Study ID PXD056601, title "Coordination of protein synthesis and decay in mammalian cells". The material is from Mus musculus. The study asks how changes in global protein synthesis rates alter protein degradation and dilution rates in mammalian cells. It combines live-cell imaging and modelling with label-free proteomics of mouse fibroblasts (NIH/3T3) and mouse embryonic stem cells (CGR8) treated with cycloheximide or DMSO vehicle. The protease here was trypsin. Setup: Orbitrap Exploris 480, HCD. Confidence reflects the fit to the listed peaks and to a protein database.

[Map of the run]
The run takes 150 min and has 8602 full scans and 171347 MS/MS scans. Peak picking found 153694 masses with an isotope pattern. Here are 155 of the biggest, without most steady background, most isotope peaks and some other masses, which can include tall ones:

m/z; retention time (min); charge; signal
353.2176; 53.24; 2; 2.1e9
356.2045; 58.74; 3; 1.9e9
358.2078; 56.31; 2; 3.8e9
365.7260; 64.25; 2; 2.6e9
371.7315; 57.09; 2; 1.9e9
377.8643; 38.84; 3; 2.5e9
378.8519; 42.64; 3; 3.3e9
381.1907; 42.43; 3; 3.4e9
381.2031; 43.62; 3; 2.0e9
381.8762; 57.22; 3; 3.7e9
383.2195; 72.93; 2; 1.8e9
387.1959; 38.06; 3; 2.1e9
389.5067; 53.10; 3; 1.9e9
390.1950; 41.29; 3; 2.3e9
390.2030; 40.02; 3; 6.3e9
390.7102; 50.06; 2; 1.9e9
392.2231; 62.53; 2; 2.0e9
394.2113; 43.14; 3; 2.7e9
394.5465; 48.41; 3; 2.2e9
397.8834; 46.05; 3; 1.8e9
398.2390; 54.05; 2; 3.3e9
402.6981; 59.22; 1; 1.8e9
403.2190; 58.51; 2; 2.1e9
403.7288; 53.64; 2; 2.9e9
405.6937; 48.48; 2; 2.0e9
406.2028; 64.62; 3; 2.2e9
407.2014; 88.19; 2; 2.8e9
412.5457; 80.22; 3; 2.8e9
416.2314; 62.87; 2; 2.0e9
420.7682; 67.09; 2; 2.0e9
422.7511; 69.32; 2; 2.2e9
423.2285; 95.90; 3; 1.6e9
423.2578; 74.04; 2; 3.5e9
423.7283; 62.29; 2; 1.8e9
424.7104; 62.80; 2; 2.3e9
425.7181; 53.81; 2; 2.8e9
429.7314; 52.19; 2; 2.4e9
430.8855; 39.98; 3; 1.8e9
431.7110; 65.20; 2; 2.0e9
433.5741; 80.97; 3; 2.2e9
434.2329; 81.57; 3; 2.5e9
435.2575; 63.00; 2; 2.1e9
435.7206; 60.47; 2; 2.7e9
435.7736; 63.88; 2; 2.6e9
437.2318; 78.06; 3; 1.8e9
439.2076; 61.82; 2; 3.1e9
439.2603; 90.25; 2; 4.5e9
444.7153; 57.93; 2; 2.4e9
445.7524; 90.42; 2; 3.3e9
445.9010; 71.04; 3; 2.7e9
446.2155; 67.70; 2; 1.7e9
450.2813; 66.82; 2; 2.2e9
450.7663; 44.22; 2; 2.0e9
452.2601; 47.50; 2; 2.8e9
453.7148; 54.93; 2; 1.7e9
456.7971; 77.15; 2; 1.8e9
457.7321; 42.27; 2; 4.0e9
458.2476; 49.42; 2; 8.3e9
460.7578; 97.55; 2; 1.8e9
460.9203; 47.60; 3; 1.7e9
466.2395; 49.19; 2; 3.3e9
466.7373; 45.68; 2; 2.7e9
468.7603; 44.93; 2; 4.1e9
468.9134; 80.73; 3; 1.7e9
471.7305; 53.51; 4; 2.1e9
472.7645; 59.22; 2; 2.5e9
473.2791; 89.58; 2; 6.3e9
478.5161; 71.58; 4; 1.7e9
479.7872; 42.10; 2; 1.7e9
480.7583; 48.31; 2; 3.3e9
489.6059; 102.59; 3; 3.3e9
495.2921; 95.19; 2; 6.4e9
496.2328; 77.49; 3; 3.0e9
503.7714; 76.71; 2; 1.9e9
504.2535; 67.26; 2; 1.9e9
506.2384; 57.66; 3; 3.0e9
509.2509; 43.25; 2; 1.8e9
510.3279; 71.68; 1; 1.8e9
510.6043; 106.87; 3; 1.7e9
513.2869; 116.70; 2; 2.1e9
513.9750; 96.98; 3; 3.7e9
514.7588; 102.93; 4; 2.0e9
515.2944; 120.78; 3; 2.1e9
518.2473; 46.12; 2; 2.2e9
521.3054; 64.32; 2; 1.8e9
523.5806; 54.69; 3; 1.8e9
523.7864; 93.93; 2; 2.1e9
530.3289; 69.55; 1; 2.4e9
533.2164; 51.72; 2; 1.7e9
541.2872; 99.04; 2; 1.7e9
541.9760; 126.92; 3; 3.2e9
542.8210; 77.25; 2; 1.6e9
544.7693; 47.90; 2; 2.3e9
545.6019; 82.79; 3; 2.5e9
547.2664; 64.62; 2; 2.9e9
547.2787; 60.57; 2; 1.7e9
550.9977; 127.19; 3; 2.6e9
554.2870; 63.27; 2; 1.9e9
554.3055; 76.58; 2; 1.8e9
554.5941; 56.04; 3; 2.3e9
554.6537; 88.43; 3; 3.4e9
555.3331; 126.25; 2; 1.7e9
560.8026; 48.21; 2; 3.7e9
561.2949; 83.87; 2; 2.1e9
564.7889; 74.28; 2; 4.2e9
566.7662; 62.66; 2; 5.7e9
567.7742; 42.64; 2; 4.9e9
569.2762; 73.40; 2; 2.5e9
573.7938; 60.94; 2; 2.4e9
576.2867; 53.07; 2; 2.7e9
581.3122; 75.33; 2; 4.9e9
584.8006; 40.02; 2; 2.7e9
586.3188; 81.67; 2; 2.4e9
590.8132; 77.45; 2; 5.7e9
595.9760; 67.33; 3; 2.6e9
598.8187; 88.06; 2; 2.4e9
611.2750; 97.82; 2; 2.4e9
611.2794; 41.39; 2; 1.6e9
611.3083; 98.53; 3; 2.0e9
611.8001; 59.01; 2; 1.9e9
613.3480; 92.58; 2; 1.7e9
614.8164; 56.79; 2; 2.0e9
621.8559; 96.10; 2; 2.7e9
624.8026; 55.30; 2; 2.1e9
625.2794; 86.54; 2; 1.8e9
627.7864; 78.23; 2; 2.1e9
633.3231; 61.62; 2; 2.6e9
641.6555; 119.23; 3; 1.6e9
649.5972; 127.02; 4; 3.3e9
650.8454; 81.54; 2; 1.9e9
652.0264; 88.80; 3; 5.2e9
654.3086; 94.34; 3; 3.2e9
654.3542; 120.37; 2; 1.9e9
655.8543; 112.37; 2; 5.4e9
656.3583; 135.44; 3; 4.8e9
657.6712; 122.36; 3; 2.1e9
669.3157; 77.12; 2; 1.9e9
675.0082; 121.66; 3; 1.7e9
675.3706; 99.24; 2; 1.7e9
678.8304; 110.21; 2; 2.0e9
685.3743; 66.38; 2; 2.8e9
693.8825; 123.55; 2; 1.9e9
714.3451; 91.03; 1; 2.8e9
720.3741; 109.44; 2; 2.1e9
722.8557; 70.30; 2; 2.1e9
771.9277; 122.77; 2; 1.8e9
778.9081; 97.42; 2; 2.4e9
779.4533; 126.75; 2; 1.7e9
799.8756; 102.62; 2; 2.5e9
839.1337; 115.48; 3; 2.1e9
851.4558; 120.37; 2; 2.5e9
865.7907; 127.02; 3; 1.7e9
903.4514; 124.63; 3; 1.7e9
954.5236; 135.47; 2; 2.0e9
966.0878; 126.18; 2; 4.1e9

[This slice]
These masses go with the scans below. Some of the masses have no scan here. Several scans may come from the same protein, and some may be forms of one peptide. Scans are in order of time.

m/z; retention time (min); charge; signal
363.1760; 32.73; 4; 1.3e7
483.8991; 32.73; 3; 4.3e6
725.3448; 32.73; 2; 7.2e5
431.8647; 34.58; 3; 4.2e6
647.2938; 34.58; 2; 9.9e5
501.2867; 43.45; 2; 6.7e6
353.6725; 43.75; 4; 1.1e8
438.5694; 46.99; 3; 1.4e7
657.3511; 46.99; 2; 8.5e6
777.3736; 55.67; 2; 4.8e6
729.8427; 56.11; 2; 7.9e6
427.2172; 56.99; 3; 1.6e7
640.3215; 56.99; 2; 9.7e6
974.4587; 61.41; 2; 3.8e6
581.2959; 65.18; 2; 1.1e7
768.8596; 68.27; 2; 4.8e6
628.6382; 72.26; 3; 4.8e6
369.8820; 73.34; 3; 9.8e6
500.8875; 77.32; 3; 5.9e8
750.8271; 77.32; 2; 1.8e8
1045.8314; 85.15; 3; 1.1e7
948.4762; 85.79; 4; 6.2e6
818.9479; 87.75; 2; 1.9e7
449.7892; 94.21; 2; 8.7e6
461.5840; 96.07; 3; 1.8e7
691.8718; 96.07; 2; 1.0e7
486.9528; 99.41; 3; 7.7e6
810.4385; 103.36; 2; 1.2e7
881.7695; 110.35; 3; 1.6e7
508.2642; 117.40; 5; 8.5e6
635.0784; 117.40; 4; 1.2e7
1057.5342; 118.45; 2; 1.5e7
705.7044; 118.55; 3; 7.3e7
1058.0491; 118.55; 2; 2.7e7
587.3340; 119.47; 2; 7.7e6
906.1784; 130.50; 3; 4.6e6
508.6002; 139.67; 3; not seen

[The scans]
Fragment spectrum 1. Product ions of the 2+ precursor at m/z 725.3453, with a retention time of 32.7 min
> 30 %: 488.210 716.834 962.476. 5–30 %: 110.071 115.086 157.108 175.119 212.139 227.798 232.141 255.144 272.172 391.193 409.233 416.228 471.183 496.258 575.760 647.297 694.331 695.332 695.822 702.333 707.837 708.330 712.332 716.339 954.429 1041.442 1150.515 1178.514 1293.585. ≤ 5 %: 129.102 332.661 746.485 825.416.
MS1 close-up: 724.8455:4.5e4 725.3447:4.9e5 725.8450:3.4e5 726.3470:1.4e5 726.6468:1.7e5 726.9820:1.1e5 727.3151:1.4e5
ID: RSEDHLSESHPR
Match confidence: 99%
What each peak is: 110.071 Imm-H, 157.108 y1-H2O+, 175.119 y1+, 255.144 y2-NH3+, 272.172 y2+, 409.233 y3+, 471.183 b4-NH3+, 488.210 b4+, 496.258 y4+, 647.297 y11++, 694.331 y6-H2O+, 712.332 y6+, 716.339 p-H2O++, 716.834 p-NH3++, 825.416 y7+, 954.429 b8+, 962.476 y8+, 1041.442 b9+, 1150.515 a10+, 1178.514 b10+, 1293.585 y11+

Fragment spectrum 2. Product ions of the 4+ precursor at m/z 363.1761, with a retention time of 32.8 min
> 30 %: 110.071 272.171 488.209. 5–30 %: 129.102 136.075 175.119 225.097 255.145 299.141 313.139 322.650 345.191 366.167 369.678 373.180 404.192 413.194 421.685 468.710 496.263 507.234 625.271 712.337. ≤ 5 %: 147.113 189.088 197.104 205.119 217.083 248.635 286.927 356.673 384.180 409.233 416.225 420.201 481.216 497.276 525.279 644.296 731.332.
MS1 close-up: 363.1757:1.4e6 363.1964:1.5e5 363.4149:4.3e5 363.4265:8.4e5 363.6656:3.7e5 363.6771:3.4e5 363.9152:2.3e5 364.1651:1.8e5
Same neutral mass as scan 1, in a different charge state and at about the same time. Shared peaks include scan 1's b4+, y1+, y2+, y3+, y4+ and y6+.
ID: RSEDHLSESHPR
Match confidence: 99%
What each peak is: 110.071 Imm-H, 175.119 y1+, 189.088 internal SE-CO, 197.104 internal SH-CO, 205.119 y3++, 217.083 internal SE, 225.097 internal SH, 248.635 y4++, 255.145 y2-NH3+, 272.171 y2+, 313.139 b5++, 345.191 a3+, 356.673 y6++, 369.678 b6++, 373.180 b3+, 404.192 b7-H2O++, 409.233 y3+, 413.194 b7++, 468.710 b8-H2O++, 488.209 b4+, 496.263 y4+, 625.271 b5+, 712.337 y6+

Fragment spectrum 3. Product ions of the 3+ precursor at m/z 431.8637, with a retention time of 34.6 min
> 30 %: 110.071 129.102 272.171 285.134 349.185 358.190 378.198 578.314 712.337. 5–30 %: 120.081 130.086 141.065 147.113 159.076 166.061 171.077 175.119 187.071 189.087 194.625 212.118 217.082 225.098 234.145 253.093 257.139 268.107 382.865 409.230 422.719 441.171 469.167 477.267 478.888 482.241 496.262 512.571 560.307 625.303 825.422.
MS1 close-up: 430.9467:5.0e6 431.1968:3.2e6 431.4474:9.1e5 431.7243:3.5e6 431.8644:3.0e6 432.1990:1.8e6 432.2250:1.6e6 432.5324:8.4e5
Compared with scan 2, this peptide measures about 156.11 Da lighter. The peaks in common include scan 2's y1+, y2+, y3+, y4+ and y6+. Shifted by that mass: scan 2's b5+ to 469.167 (b4+ here).
ID: SEDHLSESHPR
Match confidence: 99%
What each peak is: 110.071 Imm-H, 175.119 y1+, 189.087 a2+, 217.082 b2+, 272.171 y2+, 409.230 y3+, 441.171 a4+, 469.167 b4+, 496.262 y4+, 625.303 y5+, 712.337 y6+, 825.422 y7+

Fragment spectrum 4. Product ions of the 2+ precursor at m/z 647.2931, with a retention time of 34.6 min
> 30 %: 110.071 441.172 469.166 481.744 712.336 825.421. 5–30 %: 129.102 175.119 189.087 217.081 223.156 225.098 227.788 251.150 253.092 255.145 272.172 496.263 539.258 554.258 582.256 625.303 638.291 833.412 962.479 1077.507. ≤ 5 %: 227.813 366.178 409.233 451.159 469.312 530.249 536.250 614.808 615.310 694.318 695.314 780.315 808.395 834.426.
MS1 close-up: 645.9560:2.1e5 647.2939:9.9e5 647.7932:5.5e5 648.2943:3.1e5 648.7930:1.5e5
Same neutral mass as scan 3, in a different charge state and at about the same time. Recurring here: scan 3's b4+, y1+, y2+, y3+, y4+, y5+, y6+ and y7+.
ID: SEDHLSESHPR
Match confidence: 99%
What each peak is: 110.071 Imm-H, 175.119 y1+, 189.087 a2+, 217.081 b2+, 223.156 internal HL-CO, 225.098 internal SH, 251.150 internal HL, 253.092 internal DH, 255.145 y2-NH3+, 272.172 y2+, 366.178 internal DHL, 409.233 y3+, 441.172 a4+, 451.159 b4-H2O+, 469.166 b4+, 481.744 y8++, 496.263 y4+, 530.249 y9-H2O++, 539.258 y9++, 554.258 a5+, 582.256 b5+, 625.303 y5+, 638.291 p-H2O++, 695.314 y6-NH3+, 712.336 y6+, 780.315 b7-H2O+, 808.395 y7-NH3+, 825.421 y7+, 962.479 y8+, 1077.507 y9+

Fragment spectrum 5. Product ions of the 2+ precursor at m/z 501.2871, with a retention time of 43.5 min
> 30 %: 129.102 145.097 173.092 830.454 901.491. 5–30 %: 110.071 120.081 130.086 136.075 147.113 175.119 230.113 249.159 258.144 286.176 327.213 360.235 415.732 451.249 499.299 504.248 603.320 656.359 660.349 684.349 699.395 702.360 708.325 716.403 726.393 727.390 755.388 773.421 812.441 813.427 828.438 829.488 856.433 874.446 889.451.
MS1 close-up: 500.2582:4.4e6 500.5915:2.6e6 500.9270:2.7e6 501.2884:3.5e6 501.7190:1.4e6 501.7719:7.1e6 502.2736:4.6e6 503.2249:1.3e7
ID: TALLQDGKR
Match confidence: 90%
What each peak is: 145.097 a2+, 173.092 b2+, 175.119 y1+, 286.176 b3+, 360.235 y3+, 603.320 y5+, 716.403 y6+, 829.488 y7+
Probable co-eluting peptide: TAGLRPMEK/2 at m/z 501.77, with 147.113 y1+, 230.113 b3+, 499.299 b5+, 504.248 y4+, 660.349 y5+, 727.390 b7+, 830.454 y7+, 856.433 b8+, 901.491 y8+

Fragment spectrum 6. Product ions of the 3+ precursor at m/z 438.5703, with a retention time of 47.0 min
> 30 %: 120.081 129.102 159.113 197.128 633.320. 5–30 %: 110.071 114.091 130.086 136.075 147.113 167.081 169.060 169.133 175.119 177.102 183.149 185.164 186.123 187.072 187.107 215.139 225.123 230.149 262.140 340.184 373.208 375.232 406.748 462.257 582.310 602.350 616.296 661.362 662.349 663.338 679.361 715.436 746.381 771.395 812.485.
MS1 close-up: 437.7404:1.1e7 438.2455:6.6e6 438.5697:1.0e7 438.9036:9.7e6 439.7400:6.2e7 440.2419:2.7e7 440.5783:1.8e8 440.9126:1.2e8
ID: SVEGEPLTKPEK
Match confidence: 99%
What each peak is: 129.102 y1-H2O+, 130.086 y1-NH3+, 147.113 y1+, 159.113 a2+, 187.107 b2+, 340.184 internal EPL, 373.208 y3+, 406.748 y7++, 602.350 y5+, 715.436 y6+, 812.485 y7+

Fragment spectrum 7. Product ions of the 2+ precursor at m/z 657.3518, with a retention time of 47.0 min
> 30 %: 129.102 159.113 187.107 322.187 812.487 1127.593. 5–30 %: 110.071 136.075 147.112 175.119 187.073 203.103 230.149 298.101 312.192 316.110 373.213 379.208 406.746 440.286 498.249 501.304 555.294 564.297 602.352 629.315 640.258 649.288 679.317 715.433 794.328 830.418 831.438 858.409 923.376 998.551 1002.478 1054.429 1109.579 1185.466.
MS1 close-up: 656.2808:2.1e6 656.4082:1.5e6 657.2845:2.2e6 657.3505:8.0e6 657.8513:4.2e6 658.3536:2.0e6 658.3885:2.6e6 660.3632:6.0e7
The same neutral mass as scan 6, at another charge and at about the same time. Shared peaks include that scan's b2+, y1+, y5+, y6+, y7+ and y7++.
ID: SVEGEPLTKPEK
Match confidence: 99%
What each peak is: 129.102 y1-H2O+, 147.112 y1+, 159.113 a2+, 187.073 internal EG, 187.107 b2+, 230.149 internal TK, 312.192 internal PLT, 406.746 y7++, 440.286 internal PLTK, 501.304 y4+, 555.294 y10-H2O++, 564.297 y10++, 602.352 y5+, 715.433 y6+, 812.487 y7+, 998.551 y9+, 1109.579 y10-H2O+, 1127.593 y10+

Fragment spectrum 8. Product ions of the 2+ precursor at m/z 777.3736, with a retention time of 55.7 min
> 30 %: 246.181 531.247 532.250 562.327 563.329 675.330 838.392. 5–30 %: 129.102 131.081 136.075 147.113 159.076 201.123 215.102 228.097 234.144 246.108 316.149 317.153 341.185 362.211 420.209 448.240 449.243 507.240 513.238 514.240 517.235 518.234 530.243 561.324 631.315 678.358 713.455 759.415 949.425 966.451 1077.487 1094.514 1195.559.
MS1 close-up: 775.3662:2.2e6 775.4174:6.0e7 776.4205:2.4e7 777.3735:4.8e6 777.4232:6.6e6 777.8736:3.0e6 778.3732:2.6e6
ID: SASLTQQYPASGESK
Match confidence: 99%
What each peak is: 129.102 y1-H2O+, 131.081 a2+, 136.075 Imm-Y, 147.113 y1+, 159.076 b2+, 201.123 internal SL, 228.097 b3-H2O+, 234.144 y2+, 246.108 b3+, 341.185 b4-H2O+, 420.209 y4+, 507.240 y5+, 675.330 y7+, 838.392 y8+, 949.425 y9-NH3+, 966.451 y9+, 1077.487 y10-NH3+, 1094.514 y10+, 1195.559 y11+

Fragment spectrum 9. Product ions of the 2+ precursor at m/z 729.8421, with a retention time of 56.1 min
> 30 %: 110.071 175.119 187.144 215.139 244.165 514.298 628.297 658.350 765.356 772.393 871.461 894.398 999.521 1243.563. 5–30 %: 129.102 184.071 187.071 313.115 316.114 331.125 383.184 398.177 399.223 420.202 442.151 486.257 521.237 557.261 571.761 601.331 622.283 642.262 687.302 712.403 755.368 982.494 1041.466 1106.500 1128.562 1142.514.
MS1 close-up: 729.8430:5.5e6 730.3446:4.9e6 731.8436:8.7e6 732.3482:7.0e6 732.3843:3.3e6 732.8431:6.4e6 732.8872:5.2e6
ID: GSGEEQVNGSPLER
Match confidence: 99%
What each peak is: 175.119 y1+, 184.071 b3-H2O+, 313.115 b4-H2O+, 316.114 internal GEE, 331.125 b4+, 442.151 b5-H2O+, 514.298 y4+, 601.331 y5+, 658.350 y6+, 755.368 y7-NH3+, 772.393 y7+, 871.461 y8+, 982.494 y9-NH3+, 999.521 y9+, 1128.562 y10+

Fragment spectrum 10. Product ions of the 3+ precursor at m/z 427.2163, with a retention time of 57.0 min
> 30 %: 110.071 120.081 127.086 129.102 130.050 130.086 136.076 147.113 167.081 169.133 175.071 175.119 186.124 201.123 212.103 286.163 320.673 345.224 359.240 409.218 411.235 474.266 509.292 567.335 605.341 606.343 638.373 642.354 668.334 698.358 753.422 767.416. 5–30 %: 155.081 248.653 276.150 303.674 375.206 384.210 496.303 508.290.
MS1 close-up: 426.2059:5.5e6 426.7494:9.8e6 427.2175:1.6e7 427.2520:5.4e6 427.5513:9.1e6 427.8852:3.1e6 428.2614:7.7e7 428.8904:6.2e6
ID: DSPNVEAAHLAR
Match confidence: 99%
What each peak is: 110.071 Imm-H, 175.071 a2+, 175.119 y1+, 248.653 y4++, 359.240 y3+, 375.206 y7-H2O++, 384.210 y7++, 496.303 y4+, 567.335 y5+, 638.373 y6+, 767.416 y7+

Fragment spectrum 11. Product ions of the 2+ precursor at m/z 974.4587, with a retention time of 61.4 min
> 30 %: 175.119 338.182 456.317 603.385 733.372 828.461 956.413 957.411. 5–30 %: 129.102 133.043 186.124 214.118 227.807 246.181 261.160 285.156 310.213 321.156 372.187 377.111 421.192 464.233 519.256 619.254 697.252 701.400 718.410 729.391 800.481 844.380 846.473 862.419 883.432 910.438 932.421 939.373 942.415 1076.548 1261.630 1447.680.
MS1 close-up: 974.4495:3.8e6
ID: NVASEGEGQTLEPTATESK
Match confidence: 99%
What each peak is: 129.102 y1-H2O+, 186.124 a2+, 214.118 b2+, 285.156 b3+, 372.187 b4+, 464.233 y4+, 733.372 y7+, 862.419 y8+, 1076.548 y10+, 1261.630 y12+, 1447.680 y14+

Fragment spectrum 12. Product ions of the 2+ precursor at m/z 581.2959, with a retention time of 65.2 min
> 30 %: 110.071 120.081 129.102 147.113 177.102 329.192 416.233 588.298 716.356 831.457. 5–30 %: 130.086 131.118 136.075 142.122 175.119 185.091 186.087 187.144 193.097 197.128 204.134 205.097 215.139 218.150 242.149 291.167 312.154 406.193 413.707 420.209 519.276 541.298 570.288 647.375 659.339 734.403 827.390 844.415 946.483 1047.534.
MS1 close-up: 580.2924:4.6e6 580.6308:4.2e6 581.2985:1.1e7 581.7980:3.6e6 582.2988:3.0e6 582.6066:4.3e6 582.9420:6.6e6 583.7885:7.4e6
ID: GFLQGAPAGSEK
Match confidence: 99%
What each peak is: 120.081 Imm-F, 129.102 y1-H2O+, 130.086 y1-NH3+, 147.113 y1+, 177.102 a2+, 205.097 b2+, 413.707 y9-H2O++, 420.209 y4+, 570.288 y6-H2O+, 588.298 y6+, 659.339 y7+, 716.356 y8+, 827.390 y9-NH3+, 844.415 y9+

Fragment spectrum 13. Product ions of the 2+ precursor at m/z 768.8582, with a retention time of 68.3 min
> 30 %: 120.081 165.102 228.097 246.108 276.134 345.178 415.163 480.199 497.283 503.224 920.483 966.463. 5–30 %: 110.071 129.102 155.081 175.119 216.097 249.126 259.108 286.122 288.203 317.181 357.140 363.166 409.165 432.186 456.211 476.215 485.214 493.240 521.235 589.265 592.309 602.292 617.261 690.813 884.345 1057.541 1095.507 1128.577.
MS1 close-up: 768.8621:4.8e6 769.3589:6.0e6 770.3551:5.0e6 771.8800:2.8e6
ID: GVPGMEPEQDPGPRA
Match confidence: 90%
What each peak is: 129.102 a2+, 497.283 y5+, 690.813 y13++, 966.463 y9+, 1095.507 y10+

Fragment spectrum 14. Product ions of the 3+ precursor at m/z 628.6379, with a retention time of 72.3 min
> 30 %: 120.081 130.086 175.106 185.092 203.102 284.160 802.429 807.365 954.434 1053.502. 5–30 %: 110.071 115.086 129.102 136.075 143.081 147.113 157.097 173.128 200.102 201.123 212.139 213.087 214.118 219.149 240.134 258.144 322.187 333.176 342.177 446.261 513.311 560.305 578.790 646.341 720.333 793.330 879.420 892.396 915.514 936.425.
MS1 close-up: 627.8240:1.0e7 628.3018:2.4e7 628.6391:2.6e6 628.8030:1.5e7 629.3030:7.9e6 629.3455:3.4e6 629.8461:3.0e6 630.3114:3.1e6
ID: no confident match

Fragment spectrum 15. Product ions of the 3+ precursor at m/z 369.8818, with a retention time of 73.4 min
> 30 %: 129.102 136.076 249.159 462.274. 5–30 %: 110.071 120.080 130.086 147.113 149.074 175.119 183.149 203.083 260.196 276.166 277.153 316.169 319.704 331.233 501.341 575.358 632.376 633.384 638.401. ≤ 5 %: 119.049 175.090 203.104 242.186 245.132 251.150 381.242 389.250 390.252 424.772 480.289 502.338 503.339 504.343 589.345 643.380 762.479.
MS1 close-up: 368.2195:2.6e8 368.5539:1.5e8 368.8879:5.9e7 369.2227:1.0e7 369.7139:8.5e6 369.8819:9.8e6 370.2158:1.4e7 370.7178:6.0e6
ID: MQPLHIQIK
Match confidence: 99%
What each peak is: 110.071 Imm-H, 129.102 y1-H2O+, 130.086 y1-NH3+, 147.113 y1+, 242.186 y2-H2O+, 260.196 y2+, 319.704 y5++, 424.772 y7++, 480.289 y8-NH3++, 501.341 y4+, 589.345 internal PLHIQ, 638.401 y5+

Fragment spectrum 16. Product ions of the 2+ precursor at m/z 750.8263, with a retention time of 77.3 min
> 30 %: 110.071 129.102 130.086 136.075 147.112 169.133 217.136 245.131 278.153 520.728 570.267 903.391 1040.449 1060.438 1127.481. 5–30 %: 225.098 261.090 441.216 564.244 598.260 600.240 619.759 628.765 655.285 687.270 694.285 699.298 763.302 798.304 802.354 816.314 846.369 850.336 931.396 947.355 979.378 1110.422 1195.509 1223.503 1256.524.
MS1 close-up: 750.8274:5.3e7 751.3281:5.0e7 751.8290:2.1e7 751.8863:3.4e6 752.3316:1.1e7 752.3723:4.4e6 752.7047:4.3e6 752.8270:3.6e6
ID: LMESHGFEEYMK
Match confidence: 99%
What each peak is: 110.071 Imm-H, 129.102 y1-H2O+, 130.086 y1-NH3+, 136.075 Imm-Y, 147.112 y1+, 217.136 a2+, 225.098 internal SH, 245.131 b2+, 261.090 internal ME, 278.153 y2+, 441.216 y3+, 520.728 y8++, 564.244 y9++, 570.267 a5+, 598.260 b5+, 619.759 y10-H2O++, 628.765 y10++, 655.285 b6+, 694.285 y11++, 699.298 y5+, 802.354 b7+, 846.369 y6+, 903.391 y7+, 931.396 b8+, 1040.449 y8+, 1060.438 b9+, 1127.481 y9+, 1195.509 a10+, 1223.503 b10+, 1256.524 y10+

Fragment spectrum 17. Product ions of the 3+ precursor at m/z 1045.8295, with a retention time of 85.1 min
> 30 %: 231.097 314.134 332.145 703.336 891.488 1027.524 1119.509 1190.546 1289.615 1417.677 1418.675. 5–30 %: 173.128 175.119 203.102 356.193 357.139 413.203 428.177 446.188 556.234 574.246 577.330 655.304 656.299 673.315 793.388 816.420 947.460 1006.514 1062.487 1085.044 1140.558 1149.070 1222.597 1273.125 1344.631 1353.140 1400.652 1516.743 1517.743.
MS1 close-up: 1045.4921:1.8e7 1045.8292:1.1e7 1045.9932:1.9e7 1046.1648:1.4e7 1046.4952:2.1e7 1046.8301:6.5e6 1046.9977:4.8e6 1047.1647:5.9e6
ID: TETVC[Carbamidomethyl]TFQDGALVQHQQWDGKESTITR
Match confidence: 99%
What each peak is: 175.119 y1+, 203.102 a2+, 231.097 b2+, 314.134 b3-H2O+, 332.145 b3+, 413.203 b4-H2O+, 577.330 y5+, 793.388 y13++, 891.488 y8+, 1006.514 y9+, 1027.524 y18++, 1085.044 y19++, 1140.558 y20-NH3++, 1149.070 y20++, 1222.597 y21++, 1273.125 y22++, 1344.631 y23-NH3++, 1353.140 y23++

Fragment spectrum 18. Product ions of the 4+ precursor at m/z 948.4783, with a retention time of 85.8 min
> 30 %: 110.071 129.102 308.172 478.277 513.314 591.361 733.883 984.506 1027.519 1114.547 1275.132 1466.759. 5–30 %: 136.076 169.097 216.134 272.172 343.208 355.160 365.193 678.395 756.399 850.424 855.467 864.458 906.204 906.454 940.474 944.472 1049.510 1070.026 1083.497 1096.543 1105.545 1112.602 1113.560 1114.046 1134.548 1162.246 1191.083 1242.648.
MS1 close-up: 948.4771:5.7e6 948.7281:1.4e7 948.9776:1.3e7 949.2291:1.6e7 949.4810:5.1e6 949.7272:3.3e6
ID: LGHGLLSGEYSKPALESGDGEQVPEQKEVQDGIAPR
Match confidence: 99%
What each peak is: 110.071 Imm-H, 136.076 Imm-Y, 169.097 internal PA, 216.134 internal SK, 272.172 y2+, 308.172 b3+, 343.208 y3+, 355.160 internal PEQ, 365.193 b4+, 478.277 b5+, 513.314 y5+, 591.361 b6+, 678.395 b7+, 733.883 y13++, 756.399 y7+, 850.424 y24+++, 855.467 y8+, 864.458 b9+, 940.474 y17++, 984.506 y9+, 1027.519 b10+, 1049.510 b21++, 1070.026 y20++, 1096.543 b11-H2O+, 1112.602 y10+, 1114.547 b11+, 1134.548 y21++, 1191.083 y22++, 1242.648 b12+, 1275.132 y24++, 1466.759 y13+

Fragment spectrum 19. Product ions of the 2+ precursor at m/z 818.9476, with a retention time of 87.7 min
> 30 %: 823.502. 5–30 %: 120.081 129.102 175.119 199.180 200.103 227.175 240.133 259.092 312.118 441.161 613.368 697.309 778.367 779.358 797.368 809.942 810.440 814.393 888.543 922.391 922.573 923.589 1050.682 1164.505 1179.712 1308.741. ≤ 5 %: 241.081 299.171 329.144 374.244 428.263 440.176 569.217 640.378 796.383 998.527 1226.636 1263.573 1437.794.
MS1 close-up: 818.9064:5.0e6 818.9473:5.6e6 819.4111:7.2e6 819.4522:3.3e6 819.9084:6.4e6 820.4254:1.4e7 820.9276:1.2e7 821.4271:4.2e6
ID: QAEEEKVPLPELVR
Match confidence: 99%
What each peak is: 175.119 y1+, 200.103 b2+, 241.081 internal EE-H2O, 259.092 internal EE, 312.118 b3-NH3+, 329.144 b3+, 440.176 b4-H2O+, 441.161 b4-NH3+, 569.217 b5-H2O+, 613.368 y5+, 697.309 b6-H2O+, 796.383 b7-H2O+, 797.368 b7-NH3+, 809.942 p-H2O++, 810.440 p-NH3++, 814.393 b7+, 823.502 y7+, 922.573 y8+, 1179.712 y10+, 1308.741 y11+, 1437.794 y12+

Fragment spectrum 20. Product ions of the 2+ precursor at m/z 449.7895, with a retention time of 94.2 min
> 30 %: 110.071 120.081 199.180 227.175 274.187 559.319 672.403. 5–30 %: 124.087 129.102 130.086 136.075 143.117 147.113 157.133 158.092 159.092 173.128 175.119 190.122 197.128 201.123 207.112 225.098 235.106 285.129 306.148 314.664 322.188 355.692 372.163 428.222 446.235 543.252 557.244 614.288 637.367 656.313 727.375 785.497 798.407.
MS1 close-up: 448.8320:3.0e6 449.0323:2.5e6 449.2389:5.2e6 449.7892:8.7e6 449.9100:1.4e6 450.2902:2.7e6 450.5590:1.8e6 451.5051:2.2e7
ID: ILILQGNK
Match confidence: 60%
Not ruled out: LIILGDVR (confidence 30%)
Another sequence also explains some of the peaks.
What each peak is (best match): 129.102 y1-H2O+, 130.086 y1-NH3+, 147.113 y1+, 199.180 a2+, 227.175 b2+, 446.235 y4+, 559.319 y5+, 672.403 y6+
Probable co-eluting peptide: LSLSFALADGSHK/3 at m/z 449.24, with 201.123 b2+, 428.222 y4+, 543.252 y5+, 614.288 y6+, 727.375 y7+, 798.407 y8+

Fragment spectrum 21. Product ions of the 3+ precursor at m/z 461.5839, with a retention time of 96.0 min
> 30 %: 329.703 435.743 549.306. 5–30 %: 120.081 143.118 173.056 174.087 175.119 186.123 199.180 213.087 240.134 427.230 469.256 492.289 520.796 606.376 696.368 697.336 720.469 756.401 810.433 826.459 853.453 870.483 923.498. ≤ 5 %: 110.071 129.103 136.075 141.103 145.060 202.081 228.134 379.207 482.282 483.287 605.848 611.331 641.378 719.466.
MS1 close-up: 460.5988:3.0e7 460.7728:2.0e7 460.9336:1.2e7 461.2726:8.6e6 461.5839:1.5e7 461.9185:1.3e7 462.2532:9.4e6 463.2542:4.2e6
ID: DGLGGLPDIVRDR
Match confidence: 99%
What each peak is: 145.060 a2+, 173.056 b2+, 175.119 y1+, 213.087 internal PD, 228.134 internal GLG, 329.703 y5++, 427.230 y7-NH3++, 435.743 y7++, 492.289 y8++, 520.796 y9++, 549.306 y10++, 605.848 y11++, 641.378 y5-NH3+, 696.368 internal PDIVRD, 756.401 y6-NH3+, 853.453 y7-NH3+, 870.483 y7+

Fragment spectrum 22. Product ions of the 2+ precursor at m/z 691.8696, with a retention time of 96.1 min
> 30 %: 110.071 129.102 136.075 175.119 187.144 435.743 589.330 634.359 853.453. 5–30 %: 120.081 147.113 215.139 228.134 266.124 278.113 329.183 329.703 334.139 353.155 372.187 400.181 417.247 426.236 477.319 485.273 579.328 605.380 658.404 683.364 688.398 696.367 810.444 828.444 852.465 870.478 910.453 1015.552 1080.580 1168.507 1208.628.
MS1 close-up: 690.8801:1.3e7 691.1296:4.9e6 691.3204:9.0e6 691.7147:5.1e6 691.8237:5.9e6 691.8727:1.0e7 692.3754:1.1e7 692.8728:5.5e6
Same neutral mass as scan 21, in a different charge state and at about the same time. The peaks in common include scan 21's y1+, y7+ and y7++.
ID: DGLGGLPDIVRDR
Match confidence: 90%
What each peak is: 175.119 y1+, 228.134 internal GLG, 372.187 a5+, 400.181 b5+, 435.743 y7++, 634.359 y12++, 658.404 y5+, 683.364 p-NH3++, 696.367 internal PDIVRD, 852.465 y7-H2O+, 853.453 y7-NH3+, 870.478 y7+, 1080.580 y10-NH3+, 1208.628 b12+
Probable co-eluting peptide: EKYPSLQVIGGNVVTAAQAK/3 at m/z 691.71, with 147.113 y1+, 417.247 y4+, 589.330 y6+, 688.398 y7+, 1015.552 y11+

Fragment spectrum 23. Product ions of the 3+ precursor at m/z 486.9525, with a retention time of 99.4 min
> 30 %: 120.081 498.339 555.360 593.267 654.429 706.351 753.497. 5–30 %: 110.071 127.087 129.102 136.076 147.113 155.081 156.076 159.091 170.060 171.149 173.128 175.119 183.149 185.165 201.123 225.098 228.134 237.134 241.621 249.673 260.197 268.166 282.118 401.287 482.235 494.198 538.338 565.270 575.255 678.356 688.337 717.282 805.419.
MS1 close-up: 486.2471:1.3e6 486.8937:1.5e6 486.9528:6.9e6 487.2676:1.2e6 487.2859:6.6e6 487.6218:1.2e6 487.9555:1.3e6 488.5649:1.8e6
ID: SHGPDVIVVGPLLR
Match confidence: 99%
What each peak is: 110.071 Imm-H, 127.087 internal GP-CO, 155.081 internal GP, 175.119 y1+, 225.098 b2+, 249.673 y4++, 268.166 internal GPL, 282.118 b3+, 401.287 y3+, 494.198 b5+, 498.339 y4+, 538.338 y5-NH3+, 555.360 y5+, 565.270 a6+, 575.255 b6-H2O+, 593.267 b6+, 654.429 y6+, 678.356 a7+, 688.337 b7-H2O+, 706.351 b7+, 753.497 y7+, 805.419 b8+

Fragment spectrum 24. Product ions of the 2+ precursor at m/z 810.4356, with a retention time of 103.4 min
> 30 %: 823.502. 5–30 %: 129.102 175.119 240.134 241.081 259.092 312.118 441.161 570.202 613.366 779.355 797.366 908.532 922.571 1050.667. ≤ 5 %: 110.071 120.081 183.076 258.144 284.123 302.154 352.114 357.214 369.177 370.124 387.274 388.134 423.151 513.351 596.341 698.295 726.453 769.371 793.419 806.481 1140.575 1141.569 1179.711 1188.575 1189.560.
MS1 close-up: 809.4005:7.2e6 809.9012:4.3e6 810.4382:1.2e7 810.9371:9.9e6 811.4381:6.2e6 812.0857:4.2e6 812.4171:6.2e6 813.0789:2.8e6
Against scan 19, this peptide measures about 17.02 Da lighter. Shared peaks include scan 19's y1+, y5+, y7+, y8+ and y10+. Moved by the same mass: that scan's b2+ to 183.076, b3+ to 312.118, b7+ to 797.366.
ID: [Gln->pyro-Glu]-QAEEEKVPLPELVR
Match confidence: 99%
What each peak is: 175.119 y1+, 183.076 b2+, 240.134 internal EK-H2O, 241.081 internal EE-H2O, 258.144 internal EK, 259.092 internal EE, 284.123 a3+, 312.118 b3+, 357.214 internal EKV, 370.124 internal EEE-H2O, 387.274 y3+, 388.134 internal EEE, 423.151 b4-H2O+, 441.161 b4+, 570.202 b5+, 596.341 y5-NH3+, 613.366 y5+, 698.295 b6+, 726.453 y6+, 769.371 a7+, 779.355 b7-H2O+, 797.366 b7+, 806.481 y7-NH3+, 823.502 y7+, 922.571 y8+, 1050.667 y9+, 1179.711 y10+

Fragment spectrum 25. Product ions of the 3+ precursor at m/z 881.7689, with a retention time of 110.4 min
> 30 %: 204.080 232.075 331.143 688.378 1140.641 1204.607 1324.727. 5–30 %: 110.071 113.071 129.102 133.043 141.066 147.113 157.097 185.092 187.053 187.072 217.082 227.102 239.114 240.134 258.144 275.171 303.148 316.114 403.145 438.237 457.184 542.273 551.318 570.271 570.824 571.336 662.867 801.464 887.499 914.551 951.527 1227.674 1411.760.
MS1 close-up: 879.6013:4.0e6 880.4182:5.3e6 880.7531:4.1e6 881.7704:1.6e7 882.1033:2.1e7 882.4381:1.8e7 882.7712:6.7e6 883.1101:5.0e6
ID: C[Carbamidomethyl]AVGSILSEGEESPSPELIHLYQK
Match confidence: 99%
What each peak is: 110.071 Imm-H, 129.102 y1-H2O+, 133.043 a1+, 147.113 y1+, 157.097 internal VG, 185.092 internal SP, 187.072 internal EG, 204.080 a2+, 217.082 internal SE, 227.102 internal PE, 232.075 b2+, 258.144 y2-NH3+, 275.171 y2+, 303.148 a3+, 316.114 internal EGE, 331.143 b3+, 403.145 internal SEGE, 438.237 y3+, 457.184 b5-H2O+, 542.273 internal HLYQ, 551.318 y4+, 570.271 b6-H2O+, 570.824 y9++, 662.867 y11++, 688.378 y5+, 801.464 y6+, 914.551 y7+, 1140.641 y9+, 1227.674 y10+, 1324.727 y11+, 1411.760 y12+

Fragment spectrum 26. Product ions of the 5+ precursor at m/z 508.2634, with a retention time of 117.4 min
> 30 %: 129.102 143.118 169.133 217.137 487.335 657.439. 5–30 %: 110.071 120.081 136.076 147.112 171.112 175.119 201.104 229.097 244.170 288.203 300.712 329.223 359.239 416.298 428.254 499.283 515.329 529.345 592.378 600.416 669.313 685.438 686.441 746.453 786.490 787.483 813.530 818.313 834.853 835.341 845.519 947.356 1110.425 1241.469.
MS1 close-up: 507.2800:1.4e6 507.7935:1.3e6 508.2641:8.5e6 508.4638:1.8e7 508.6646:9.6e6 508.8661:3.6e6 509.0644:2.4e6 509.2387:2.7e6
ID: LMESHGFEEYMKELGVGLALRK
Match confidence: 90%
What each peak is: 110.071 Imm-H, 120.081 Imm-F, 129.102 y1-H2O+, 136.076 Imm-Y, 143.118 internal LG-CO, 147.112 y1+, 171.112 internal LG, 217.137 a2+, 244.170 y4++, 300.712 y5++, 329.223 y6++, 416.298 y3+, 487.335 y4+, 592.378 y11++, 600.416 y5+, 657.439 y6+, 813.530 y8+

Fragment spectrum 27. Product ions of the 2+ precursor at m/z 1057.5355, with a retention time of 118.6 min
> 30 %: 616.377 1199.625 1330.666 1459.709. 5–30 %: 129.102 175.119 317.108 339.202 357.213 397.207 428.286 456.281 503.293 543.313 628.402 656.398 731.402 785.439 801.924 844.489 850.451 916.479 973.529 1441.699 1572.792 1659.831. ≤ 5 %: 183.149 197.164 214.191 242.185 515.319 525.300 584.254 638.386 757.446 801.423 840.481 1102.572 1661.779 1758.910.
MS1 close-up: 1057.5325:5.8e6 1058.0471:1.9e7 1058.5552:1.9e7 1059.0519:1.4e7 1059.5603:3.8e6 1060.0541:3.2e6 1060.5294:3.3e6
ID: unidentified

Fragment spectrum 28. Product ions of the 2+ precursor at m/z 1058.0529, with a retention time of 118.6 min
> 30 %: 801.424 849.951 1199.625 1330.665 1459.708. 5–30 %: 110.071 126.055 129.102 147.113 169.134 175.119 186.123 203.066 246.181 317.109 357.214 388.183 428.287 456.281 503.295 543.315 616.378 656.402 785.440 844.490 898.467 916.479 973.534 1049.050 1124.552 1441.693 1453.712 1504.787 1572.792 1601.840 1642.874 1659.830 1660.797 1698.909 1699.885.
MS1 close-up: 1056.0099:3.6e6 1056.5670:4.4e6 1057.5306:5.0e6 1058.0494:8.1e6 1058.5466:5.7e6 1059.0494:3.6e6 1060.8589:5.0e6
ID: KLDVSIEMPEELDISQLR
Match confidence: 99%
What each peak is: 175.119 y1+, 357.214 b3+, 428.287 a4+, 456.281 b4+, 503.295 y4+, 543.315 b5+, 616.378 y5+, 656.402 b6+, 785.440 b7+, 844.490 y7+, 898.467 b8-H2O+, 916.479 b8+, 973.534 y8+, 1049.050 p-H2O++, 1124.552 b10-H2O+, 1199.625 y10+, 1330.665 y11+, 1441.693 y12-H2O+, 1459.708 y12+, 1572.792 y13+, 1659.830 y14+

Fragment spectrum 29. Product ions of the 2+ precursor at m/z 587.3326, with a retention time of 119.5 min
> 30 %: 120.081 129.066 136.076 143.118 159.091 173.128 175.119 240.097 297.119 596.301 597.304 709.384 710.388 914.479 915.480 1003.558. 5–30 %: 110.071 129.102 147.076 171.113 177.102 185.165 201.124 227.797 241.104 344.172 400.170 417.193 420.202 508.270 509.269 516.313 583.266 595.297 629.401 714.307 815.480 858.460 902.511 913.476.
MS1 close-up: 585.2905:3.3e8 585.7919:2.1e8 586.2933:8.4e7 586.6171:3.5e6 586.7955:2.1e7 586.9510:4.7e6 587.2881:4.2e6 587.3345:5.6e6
ID: AVTSWLEVLR
Match confidence: 99%
What each peak is: 143.118 a2+, 159.091 Imm-W, 171.113 b2+, 175.119 y1+, 516.313 y4+, 629.401 y5+, 815.480 y6+, 902.511 y7+, 1003.558 y8+

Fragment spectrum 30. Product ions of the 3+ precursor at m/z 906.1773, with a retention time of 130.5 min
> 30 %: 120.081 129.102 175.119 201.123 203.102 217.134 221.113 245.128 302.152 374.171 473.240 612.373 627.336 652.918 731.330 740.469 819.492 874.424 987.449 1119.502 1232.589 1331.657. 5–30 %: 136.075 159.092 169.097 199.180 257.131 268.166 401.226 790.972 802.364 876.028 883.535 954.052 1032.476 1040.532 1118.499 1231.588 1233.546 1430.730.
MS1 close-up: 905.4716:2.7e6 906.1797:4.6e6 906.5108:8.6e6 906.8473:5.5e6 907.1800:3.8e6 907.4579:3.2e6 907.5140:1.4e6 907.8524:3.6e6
ID: KQELLKPAVILAFEGISSPFEVVTT
Match confidence: 90%
What each peak is: 120.081 b2-H2O++, 203.102 y2-H2O+, 221.113 y2+, 268.166 internal PAV, 374.171 internal PFE, 473.240 internal PFEV, 612.373 b5+, 652.918 b12++, 740.469 b6+, 790.972 b14++, 819.492 b15++, 876.028 b16++, 954.052 b18-H2O++
Probable co-eluting peptide: GLMVITGSESPIVVVLSGSMEPAFHR/3 at m/z 905.14, with 175.119 y1+, 302.152 b3+, 627.336 y5+, 1118.499 y10+, 1231.588 y11+

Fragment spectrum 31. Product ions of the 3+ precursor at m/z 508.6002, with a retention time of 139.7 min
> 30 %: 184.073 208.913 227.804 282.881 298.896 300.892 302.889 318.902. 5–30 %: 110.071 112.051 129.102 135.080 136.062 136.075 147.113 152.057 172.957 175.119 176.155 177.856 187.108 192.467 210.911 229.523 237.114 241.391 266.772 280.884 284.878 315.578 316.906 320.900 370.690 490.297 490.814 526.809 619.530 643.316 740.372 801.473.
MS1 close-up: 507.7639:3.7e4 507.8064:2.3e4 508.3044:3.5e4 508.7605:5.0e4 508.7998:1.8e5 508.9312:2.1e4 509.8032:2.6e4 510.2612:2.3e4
ID: none found

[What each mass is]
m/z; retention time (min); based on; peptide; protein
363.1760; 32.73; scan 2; RSEDHLSESHPR; Trps1
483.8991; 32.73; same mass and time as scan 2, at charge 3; RSEDHLSESHPR; Trps1
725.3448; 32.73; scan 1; RSEDHLSESHPR; Trps1
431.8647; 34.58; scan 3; SEDHLSESHPR; Trps1
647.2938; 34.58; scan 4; SEDHLSESHPR; Trps1
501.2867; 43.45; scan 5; TALLQDGKR; Dpcd
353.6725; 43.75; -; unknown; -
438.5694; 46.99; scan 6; SVEGEPLTKPEK; Trps1
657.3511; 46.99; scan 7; SVEGEPLTKPEK; Trps1
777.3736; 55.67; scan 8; SASLTQQYPASGESK; Trps1
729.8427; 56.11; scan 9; GSGEEQVNGSPLER; Trps1
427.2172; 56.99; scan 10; DSPNVEAAHLAR; Trps1
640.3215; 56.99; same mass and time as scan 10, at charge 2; DSPNVEAAHLAR; Trps1
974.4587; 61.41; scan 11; NVASEGEGQTLEPTATESK; Trps1
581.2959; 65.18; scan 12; GFLQGAPAGSEK; Trps1
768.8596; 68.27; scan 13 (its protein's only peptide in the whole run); GVPGMEPEQDPGPRA; Bloc1s3 (rests on one peptide)
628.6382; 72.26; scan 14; unknown; -
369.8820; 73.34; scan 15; MQPLHIQIK; Trps1
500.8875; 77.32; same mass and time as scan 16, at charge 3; LMESHGFEEYMK; Fabp5
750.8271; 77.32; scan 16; LMESHGFEEYMK; Fabp5
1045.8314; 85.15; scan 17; TETVC[Carbamidomethyl]TFQDGALVQHQQWDGKESTITR; Fabp5
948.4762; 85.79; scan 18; LGHGLLSGEYSKPALESGDGEQVPEQKEVQDGIAPR; Usp5
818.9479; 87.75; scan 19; QAEEEKVPLPELVR; Usp5
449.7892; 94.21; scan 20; ILILQGNK (uncertain); Wdr3, if the peptide is right
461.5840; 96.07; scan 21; DGLGGLPDIVRDR; Usp5
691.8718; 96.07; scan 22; DGLGGLPDIVRDR; Usp5
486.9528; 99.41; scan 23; SHGPDVIVVGPLLR; Trps1
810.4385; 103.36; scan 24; [Gln->pyro-Glu]-QAEEEKVPLPELVR; Usp5
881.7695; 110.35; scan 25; C[Carbamidomethyl]AVGSILSEGEESPSPELIHLYQK; Tex264
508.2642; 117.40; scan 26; LMESHGFEEYMKELGVGLALRK; Fabp5
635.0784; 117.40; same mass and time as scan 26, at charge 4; LMESHGFEEYMKELGVGLALRK; Fabp5
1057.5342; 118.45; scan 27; unknown; -
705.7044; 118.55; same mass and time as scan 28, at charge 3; KLDVSIEMPEELDISQLR; Usp5
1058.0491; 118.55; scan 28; KLDVSIEMPEELDISQLR; Usp5
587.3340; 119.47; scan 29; AVTSWLEVLR; Dpcd
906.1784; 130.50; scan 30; KQELLKPAVILAFEGISSPFEVVTT; Asah2
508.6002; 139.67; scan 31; unknown; -

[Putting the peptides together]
- Scans 1, 2, 3, 4, 6, 7, 8, 9, 10, 11, 12, 15 and 23: 10 peptides of Zinc finger transcription factor Trps1 (Trps1, Q925H1). These scans cover residues 11-29, 489-500, 535-548, 829-840, 851-877, 969-994 and 1032-1040 of its 1281 residues.
- Scans 5 and 29: 2 peptides of Protein DPCD (Dpcd, Q8BPA8). These scans cover residues 2-11 and 16-24 of its 203 residues.
- Scans 16, 17 and 26: 3 peptides of Fatty acid-binding protein 5 (Fabp5, Q05816). These scans cover residues 13-34 and 83-109 of its 135 residues.
- Scans 18, 19, 21, 22, 24 and 28: 4 peptides of Ubiquitin carboxyl-terminal hydrolase 5 (Usp5, P56399). These scans cover residues 134-146, 380-415, 511-524 and 586-603 of its 858 residues.